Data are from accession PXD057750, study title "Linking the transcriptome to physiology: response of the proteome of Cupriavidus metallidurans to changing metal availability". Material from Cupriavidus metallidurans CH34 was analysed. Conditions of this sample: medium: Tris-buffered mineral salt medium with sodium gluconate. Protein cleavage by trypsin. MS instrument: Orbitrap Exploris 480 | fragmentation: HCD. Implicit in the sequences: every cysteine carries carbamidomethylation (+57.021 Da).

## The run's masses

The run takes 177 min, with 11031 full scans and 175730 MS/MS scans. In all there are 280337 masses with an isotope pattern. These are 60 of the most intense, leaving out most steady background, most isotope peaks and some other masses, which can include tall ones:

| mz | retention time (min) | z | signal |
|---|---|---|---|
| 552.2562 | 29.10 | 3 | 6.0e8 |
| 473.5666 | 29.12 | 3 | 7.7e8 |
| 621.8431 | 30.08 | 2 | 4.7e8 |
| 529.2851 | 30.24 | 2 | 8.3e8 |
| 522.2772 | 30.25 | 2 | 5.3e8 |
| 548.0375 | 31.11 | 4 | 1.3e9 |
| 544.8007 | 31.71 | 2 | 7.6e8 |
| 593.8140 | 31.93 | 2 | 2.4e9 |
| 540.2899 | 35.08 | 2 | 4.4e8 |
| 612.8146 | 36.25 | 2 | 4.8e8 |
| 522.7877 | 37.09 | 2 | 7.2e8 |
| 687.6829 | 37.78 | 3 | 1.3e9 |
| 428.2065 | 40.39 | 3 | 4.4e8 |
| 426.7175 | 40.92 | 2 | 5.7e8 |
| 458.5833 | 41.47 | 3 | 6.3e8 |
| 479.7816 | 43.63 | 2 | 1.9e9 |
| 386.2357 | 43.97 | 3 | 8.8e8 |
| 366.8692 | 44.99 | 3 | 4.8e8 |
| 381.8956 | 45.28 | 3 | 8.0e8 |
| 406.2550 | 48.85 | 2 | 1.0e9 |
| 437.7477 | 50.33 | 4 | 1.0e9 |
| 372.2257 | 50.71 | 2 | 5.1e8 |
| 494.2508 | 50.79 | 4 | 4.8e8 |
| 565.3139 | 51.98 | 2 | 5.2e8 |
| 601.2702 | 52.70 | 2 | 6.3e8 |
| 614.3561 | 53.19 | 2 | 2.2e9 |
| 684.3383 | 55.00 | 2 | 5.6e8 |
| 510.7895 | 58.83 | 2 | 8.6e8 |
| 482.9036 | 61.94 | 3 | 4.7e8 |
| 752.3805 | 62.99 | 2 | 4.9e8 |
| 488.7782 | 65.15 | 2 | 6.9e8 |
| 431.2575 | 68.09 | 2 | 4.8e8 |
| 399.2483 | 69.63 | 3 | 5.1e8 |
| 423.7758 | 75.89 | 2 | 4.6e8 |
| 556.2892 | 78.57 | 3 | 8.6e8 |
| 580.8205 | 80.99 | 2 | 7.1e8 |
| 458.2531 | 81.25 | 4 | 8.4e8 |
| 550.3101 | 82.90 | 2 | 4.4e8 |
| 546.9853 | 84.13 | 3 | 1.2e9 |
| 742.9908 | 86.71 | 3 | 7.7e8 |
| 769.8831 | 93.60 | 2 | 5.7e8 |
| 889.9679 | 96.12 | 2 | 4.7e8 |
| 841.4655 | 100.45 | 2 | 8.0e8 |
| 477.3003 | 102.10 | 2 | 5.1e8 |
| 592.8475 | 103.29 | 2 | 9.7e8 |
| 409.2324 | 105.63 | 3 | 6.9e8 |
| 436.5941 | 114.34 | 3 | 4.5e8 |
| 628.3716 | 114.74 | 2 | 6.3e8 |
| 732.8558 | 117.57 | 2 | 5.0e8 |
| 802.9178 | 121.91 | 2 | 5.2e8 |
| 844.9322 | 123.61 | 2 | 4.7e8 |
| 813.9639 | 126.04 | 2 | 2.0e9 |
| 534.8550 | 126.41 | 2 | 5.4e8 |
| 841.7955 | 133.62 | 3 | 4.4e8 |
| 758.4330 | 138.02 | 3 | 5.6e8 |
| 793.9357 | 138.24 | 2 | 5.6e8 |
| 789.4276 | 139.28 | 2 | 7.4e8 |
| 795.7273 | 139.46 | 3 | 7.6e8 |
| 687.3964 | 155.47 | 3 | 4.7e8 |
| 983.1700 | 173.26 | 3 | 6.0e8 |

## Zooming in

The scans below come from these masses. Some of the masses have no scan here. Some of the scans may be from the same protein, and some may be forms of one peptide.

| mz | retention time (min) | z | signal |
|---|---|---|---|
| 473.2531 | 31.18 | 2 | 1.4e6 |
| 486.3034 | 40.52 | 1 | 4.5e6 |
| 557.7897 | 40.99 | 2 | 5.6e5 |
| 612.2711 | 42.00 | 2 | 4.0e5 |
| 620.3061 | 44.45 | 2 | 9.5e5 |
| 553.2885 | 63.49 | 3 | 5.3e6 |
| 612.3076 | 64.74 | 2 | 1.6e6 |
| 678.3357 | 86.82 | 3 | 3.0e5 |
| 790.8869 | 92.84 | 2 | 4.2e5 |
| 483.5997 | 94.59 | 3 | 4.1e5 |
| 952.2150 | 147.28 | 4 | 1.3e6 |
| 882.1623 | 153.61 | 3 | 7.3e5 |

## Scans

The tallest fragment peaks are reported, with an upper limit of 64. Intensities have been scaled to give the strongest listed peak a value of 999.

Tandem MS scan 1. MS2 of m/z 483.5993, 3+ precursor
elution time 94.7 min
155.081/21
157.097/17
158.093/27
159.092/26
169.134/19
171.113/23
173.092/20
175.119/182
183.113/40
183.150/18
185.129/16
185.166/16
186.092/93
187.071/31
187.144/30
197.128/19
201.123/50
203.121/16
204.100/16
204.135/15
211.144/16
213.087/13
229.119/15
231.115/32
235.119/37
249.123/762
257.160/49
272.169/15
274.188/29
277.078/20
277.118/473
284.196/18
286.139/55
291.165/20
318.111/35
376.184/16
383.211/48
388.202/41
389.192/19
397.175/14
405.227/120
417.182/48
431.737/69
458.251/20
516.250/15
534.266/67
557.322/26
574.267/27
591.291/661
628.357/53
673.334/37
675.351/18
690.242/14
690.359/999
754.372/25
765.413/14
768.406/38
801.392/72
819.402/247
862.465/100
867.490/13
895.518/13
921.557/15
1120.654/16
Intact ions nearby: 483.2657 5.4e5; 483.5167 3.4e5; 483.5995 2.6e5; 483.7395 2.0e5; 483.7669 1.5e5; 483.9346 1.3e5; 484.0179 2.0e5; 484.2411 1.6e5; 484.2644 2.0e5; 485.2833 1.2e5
Peak assignments:
* 175.12 = y1+
* 272.17 = y2+
* 458.25 = y3+
* 557.32 = y4+
* 628.36 = y5+
* 765.41 = y6+
* 383.21 = y6++
* 862.47 = y7+
* 431.74 = y7++
* 173.09 = b2+
* 158.09 = y1-NH3+
* 155.08 = b2-H2O+
* 159.09 = immonium W
Proposed sequence: ATLGLMPHAVWPR
Estimated probability: 90%
Source protein: Zinc-containing alcohol dehydrogenase superfamily (Rmet_1909, Q1LM38)

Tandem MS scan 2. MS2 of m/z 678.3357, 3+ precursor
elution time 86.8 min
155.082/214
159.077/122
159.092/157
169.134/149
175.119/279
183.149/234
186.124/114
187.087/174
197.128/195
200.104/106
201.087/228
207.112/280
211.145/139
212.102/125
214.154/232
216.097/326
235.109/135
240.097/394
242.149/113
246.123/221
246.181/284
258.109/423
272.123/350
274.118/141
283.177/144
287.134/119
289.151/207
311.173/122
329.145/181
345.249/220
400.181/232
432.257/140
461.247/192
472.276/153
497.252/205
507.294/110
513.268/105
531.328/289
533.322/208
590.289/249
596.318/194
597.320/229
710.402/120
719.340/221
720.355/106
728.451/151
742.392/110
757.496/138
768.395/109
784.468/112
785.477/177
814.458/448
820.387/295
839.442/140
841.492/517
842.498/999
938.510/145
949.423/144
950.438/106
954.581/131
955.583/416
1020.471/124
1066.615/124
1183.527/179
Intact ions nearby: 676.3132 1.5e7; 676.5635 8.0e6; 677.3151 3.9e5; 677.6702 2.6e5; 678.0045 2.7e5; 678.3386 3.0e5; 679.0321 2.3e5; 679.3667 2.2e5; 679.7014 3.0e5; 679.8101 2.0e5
Peak assignments:
* 175.12 = y1+
* 461.25 = y4+
* 590.29 = y5+
* 719.34 = y6+
* 820.39 = y7+
* 949.42 = y8+
* 1020.47 = y9+
* 1183.53 = y10+
* 155.08 = b2+
* 507.29 = b6+
* 287.13 = y5-NH3++
Proposed sequence: GPAPIAQTLYAETEESQAR isolated at M+1
Estimated probability: 75%
Not ruled out: GPAPIAQ[Deamidated]TLYAETEESQAR (25%)
The 1 Da shift has two readings: isotope or deamidation.
Source protein: Ribosome-associated heat shock protein (hslR, Q1LPN8)

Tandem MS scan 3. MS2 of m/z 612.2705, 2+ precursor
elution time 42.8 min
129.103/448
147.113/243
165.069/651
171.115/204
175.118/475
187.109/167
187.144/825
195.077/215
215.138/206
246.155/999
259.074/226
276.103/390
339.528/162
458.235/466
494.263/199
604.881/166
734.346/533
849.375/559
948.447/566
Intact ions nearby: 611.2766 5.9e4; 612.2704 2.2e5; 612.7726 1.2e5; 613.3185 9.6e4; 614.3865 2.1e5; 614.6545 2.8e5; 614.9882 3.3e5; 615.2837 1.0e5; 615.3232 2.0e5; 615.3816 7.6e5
Peak assignments:
* 175.12 = y1+
* 246.16 = y2+
* 458.24 = y4+
* 734.35 = y6+
* 849.38 = y7+
* 948.45 = y8+
* 276.10 = b2+
* 259.07 = b2-NH3+
Proposed sequence: M[Oxidation]QVDFEPDAR
Estimated probability: 99%
Source protein: Ribosome-associated heat shock protein (hslR, Q1LPN8)

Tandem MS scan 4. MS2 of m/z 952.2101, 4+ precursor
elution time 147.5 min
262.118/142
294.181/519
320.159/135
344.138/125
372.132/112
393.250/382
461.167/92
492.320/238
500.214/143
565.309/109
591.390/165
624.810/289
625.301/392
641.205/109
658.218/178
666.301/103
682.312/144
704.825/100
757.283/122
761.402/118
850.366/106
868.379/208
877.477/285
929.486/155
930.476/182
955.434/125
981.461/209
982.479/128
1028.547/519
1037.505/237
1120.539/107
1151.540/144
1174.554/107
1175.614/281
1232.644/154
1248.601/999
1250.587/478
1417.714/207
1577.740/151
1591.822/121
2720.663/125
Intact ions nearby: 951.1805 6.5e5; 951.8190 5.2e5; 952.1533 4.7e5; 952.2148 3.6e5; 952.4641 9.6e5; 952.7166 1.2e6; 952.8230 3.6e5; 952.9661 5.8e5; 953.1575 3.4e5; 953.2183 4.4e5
Peak assignments:
* 294.18 = y2+
* 393.25 = y3+
* 492.32 = y4+
* 591.39 = y5+
* 877.48 = y8+
* 1037.51 = y9+
* 1151.54 = y10+
* 1248.60 = y11+
* 624.81 = y11++
* 704.83 = y12++
* 320.16 = b3+
* 682.31 = b6+
* 868.38 = b8+
* 981.46 = b9+
* 850.37 = b8-H2O+
* 262.12 = internal-NF
* 372.13 = internal-CPN
Proposed sequence: TAFTNFDAIPAPGLHGIDAVFGGQCPNCGNDVVVFK
Estimated probability: 90%
Source protein: Uncharacterized protein (Rmet_5752, Q1LB65)

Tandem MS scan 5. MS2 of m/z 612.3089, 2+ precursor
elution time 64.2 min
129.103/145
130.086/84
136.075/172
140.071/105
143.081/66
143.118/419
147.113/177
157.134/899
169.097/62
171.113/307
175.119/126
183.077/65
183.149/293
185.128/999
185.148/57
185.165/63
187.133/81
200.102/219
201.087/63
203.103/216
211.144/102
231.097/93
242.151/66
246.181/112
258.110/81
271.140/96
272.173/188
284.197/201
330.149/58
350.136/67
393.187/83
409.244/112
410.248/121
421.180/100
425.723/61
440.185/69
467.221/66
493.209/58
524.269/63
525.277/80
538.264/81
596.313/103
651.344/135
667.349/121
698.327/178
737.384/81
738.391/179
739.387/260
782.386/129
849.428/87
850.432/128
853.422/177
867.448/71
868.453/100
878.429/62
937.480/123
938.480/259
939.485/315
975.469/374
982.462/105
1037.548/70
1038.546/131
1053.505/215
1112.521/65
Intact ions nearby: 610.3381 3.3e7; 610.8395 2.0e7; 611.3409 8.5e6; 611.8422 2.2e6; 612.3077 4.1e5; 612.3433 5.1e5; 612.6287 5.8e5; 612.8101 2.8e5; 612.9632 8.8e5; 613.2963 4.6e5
Peak assignments:
* 175.12 = y1+
* 467.22 = y3+
* 538.26 = y4+
* 651.34 = y5+
* 782.39 = y6+
* 853.42 = y7+
* 982.46 = y8+
* 1053.51 = y9+
* 171.11 = b2+
* 242.15 = b3+
* 739.39 = b8-H2O+
* 143.12 = a2+
* 136.08 = immonium Y
Proposed sequence: AVAEAMLAYER
Estimated probability: 99%
Source protein: Uncharacterized protein (Rmet_5752, Q1LB65)

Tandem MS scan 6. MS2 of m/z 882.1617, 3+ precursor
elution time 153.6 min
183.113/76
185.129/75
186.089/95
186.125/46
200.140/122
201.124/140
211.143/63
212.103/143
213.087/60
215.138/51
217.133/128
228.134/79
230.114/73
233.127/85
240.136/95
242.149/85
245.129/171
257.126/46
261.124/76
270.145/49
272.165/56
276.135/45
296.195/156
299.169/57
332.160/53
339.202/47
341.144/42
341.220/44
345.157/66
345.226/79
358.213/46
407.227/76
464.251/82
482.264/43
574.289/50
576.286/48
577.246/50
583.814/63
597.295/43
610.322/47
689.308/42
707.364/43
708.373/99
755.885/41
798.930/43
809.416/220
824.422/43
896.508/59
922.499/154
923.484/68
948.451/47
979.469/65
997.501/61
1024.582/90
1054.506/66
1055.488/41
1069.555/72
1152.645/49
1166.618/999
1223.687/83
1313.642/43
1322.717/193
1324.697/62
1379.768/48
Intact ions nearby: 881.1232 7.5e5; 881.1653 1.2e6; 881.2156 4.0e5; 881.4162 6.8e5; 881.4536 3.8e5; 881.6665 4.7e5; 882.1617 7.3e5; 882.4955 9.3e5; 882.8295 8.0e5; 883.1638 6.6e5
Peak assignments:
* 345.23 = y3+
* 708.37 = y6+
* 809.42 = y7+
* 922.50 = y8+
* 1069.56 = y9+
* 1166.62 = y10+
* 583.81 = y10++
* 1322.72 = y12+
* 200.14 = b2+
* 1152.65 = b12+
* 1223.69 = b13+
* 1379.77 = b15+
* 923.48 = y18-NH3++
* 183.11 = b2-NH3+
* 201.12 = internal-LS
* 215.14 = internal-TL
* 217.13 = internal-PF-CO
* 228.13 = internal-GAV
* 245.13 = internal-PF
* 270.15 = internal-PAT
* 299.17 = internal-AGAV
* 358.21 = internal-PFI
Proposed sequence: AKPATLSLLEAGAVGVPFITAYEGLR
Estimated probability: 90%
Source protein: Zinc-containing alcohol dehydrogenase superfamily (Rmet_1909, Q1LM38)

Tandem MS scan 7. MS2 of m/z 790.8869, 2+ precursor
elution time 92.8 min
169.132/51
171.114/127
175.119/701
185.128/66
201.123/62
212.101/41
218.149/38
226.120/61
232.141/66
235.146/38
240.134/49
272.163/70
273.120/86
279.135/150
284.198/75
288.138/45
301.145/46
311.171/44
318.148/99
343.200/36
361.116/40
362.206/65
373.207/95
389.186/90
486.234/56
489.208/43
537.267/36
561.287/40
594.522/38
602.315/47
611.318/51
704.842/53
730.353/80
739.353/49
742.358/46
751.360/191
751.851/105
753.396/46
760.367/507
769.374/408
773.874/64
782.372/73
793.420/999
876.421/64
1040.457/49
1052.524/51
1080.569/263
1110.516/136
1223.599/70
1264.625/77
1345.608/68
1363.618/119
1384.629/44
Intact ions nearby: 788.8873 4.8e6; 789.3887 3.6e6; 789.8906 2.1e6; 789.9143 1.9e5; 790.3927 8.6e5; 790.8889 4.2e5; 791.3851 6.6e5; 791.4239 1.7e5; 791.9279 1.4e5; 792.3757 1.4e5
Peak assignments: nothing assigned
Proposed sequence: no peptide assigned

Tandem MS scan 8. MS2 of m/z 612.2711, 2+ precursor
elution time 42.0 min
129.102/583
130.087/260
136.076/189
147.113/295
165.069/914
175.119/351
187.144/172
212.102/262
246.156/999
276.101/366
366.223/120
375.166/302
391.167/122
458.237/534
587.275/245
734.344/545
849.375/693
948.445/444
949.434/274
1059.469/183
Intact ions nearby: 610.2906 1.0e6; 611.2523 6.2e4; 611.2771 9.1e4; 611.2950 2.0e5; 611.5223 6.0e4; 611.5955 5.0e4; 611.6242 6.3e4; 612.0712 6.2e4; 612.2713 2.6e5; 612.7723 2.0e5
The same precursor as scan 3. Shared peaks include that scan's b2+, y1+, y2+, y4+, y6+, y7+ and y8+.
Peak assignments:
* 175.12 = y1+
* 246.16 = y2+
* 458.24 = y4+
* 587.28 = y5+
* 734.34 = y6+
* 849.38 = y7+
* 948.45 = y8+
* 276.10 = b2+
* 375.17 = b3+
* 1059.47 = y9-NH3+
* 212.10 = b2-CH4SO+
Proposed sequence: M[Oxidation]QVDFEPDAR
Estimated probability: 99%
Source protein: Ribosome-associated heat shock protein (hslR, Q1LPN8)

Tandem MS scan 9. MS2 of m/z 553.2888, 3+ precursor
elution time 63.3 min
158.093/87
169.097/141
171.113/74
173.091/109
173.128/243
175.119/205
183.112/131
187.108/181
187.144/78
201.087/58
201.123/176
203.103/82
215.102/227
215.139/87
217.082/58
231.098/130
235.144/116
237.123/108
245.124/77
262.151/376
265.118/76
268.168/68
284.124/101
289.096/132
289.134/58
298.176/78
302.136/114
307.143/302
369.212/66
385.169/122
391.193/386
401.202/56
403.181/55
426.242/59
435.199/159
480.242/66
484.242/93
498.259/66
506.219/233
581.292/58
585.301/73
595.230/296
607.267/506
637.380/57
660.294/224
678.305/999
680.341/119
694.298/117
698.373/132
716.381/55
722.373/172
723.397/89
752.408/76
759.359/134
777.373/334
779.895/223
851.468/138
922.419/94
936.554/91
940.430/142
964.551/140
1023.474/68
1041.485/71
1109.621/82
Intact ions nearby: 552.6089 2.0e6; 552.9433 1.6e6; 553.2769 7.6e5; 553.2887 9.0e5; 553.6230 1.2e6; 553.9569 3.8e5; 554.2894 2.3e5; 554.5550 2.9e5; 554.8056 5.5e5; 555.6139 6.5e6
Peak assignments:
* 307.14 = y2+
* 435.20 = y4+
* 595.23 = y5+
* 694.30 = y6+
* 722.37 = y13++
* 779.90 = y14++
* 215.10 = b2+
* 851.47 = b8+
* 426.24 = b8++
* 964.55 = b9+
* 289.13 = y2-H2O+
* 187.11 = a2+
* 936.55 = a9+
* 289.10 = internal-CGA
Proposed sequence: VDALRPAQLVCGACK
Estimated probability: 99%
Source protein: Uncharacterized protein (Rmet_5752, Q1LB65)

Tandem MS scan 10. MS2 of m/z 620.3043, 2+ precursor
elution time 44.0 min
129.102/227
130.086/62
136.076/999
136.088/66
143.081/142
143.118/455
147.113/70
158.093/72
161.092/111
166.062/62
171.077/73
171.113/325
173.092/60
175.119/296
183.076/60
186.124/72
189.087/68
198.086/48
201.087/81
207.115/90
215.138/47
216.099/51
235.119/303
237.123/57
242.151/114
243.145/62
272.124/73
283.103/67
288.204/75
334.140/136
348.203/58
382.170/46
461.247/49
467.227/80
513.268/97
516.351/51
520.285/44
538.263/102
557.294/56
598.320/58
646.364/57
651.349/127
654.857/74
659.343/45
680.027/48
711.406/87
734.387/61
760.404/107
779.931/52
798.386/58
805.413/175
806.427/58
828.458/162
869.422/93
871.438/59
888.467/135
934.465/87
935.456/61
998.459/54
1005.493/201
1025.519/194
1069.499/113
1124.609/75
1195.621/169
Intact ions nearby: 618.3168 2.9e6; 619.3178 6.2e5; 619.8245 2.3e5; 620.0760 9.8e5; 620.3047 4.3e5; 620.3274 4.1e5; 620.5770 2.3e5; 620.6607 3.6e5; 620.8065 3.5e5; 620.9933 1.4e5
Compared with scan 5, this peptide measures about 15.99 Da heavier. Recurring here: scan 5's b2+, b3+, y1+, y3+, y4+ and y5+. Moved by the same mass: that scan's y6+ to 798.39, y7+ to 869.42, y8+ to 998.46, y9+ to 1069.50.
Peak assignments:
* 175.12 = y1+
* 467.23 = y3+
* 538.26 = y4+
* 651.35 = y5+
* 798.39 = y6+
* 869.42 = y7+
* 998.46 = y8+
* 1069.50 = y9+
* 171.11 = b2+
* 242.15 = b3+
* 158.09 = y1-NH3+
* 734.39 = y6-CH4SO+
* 934.47 = y8-CH4SO+
* 143.12 = a2+
* 272.12 = internal-AEA
* 136.08 = immonium Y
Proposed sequence: AVAEAM[Oxidation]LAYER
Estimated probability: 99%
Source protein: Uncharacterized protein (Rmet_5752, Q1LB65)

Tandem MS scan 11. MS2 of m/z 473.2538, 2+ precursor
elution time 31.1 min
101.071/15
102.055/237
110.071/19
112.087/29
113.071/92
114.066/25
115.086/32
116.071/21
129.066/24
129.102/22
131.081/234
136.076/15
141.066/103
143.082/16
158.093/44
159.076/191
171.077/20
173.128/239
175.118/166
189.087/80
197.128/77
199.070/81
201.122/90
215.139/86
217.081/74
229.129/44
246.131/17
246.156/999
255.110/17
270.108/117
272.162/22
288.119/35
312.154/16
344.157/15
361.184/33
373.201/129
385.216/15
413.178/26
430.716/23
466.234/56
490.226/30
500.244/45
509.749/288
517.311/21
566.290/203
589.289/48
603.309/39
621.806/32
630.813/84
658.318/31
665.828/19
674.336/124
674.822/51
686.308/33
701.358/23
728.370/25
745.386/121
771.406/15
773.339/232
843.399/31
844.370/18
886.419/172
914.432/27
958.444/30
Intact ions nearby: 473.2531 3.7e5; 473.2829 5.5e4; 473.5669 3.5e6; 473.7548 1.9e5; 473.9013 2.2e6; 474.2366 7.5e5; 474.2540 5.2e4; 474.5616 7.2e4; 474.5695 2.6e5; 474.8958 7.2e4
Peak assignments:
* 175.12 = y1+
* 603.31 = y5+
* 674.34 = y6+
* 745.39 = y7+
* 373.20 = y7++
* 201.12 = b2+
* 272.16 = b3+
* 158.09 = y1-NH3+
* 385.22 = y3-H2O+
* 728.37 = y7-NH3+
* 173.13 = a2+
* 102.06 = immonium E
* 112.09 = immonium R-NH3
Proposed sequence: SLAAEAVER
Estimated probability: 45%
Source protein: Ribosome-associated heat shock protein (hslR, Q1LPN8), if the peptide is right
Likely interfering peptide: ASEISADRVEDAR/3 at m/z 473.57, with b2+ 159.08, y2+ 246.16, b3+ 288.12, y3+ 361.18, y4+ 490.23, y5+ 589.29

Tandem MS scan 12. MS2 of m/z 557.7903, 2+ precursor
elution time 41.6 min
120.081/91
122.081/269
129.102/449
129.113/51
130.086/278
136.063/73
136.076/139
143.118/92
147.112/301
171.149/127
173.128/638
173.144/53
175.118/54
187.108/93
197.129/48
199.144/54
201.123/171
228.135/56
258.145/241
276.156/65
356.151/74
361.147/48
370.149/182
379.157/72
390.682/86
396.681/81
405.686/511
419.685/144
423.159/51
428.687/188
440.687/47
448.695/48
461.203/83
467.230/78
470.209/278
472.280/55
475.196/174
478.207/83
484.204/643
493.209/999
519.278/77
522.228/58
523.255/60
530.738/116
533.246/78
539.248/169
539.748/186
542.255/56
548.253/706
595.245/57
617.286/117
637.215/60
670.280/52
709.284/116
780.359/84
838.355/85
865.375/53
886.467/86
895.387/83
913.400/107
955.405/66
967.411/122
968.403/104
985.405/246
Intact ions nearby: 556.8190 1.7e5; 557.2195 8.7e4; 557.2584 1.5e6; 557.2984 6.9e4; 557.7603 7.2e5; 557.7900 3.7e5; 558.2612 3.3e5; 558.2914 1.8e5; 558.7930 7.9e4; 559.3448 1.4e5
Peak assignments: nothing assigned
Proposed sequence: none found

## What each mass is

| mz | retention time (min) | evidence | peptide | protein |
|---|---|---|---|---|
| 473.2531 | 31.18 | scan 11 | SLAAEAVER (only a guess) | hslR, if the peptide is right |
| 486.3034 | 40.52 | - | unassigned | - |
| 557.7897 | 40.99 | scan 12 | unassigned | - |
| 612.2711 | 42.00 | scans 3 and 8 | M[Oxidation]QVDFEPDAR | hslR |
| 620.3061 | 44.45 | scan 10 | AVAEAM[Oxidation]LAYER | Uncharacterized protein (Q1LB65) |
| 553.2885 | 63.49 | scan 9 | VDALRPAQLVCGACK | Uncharacterized protein (Q1LB65) |
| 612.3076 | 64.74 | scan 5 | AVAEAMLAYER | Uncharacterized protein (Q1LB65) |
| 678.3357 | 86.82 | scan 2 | GPAPIAQTLYAETEESQAR isolated at M+1 (uncertain) | hslR |
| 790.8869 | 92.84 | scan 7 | unassigned | - |
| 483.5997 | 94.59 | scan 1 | ATLGLMPHAVWPR | Zinc-containing alcohol dehydrogenase superfamily (Q1LM38) |
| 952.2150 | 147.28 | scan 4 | TAFTNFDAIPAPGLHGIDAVFGGQCPNCGNDVVVFK | Uncharacterized protein (Q1LB65) |
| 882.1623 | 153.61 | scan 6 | AKPATLSLLEAGAVGVPFITAYEGLR | Zinc-containing alcohol dehydrogenase superfamily (Q1LM38) |

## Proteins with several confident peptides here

- Scans 1 and 6: 2 peptides of Zinc-containing alcohol dehydrogenase superfamily (Rmet_1909, Q1LM38). These scans cover residues 53-65 and 115-140 of its 329 residues.
- Scans 2, 3 and 8: 2 peptides of Ribosome-associated heat shock protein (hslR, Q1LPN8). These scans cover residues 1-10 and 78-96 of its 131 residues. Scan 11 may belong here too.
- Scans 4, 5, 9 and 10: 3 peptides of Uncharacterized protein (Rmet_5752, Q1LB65). These scans cover residues 49-99 and 104-114 of its 151 residues.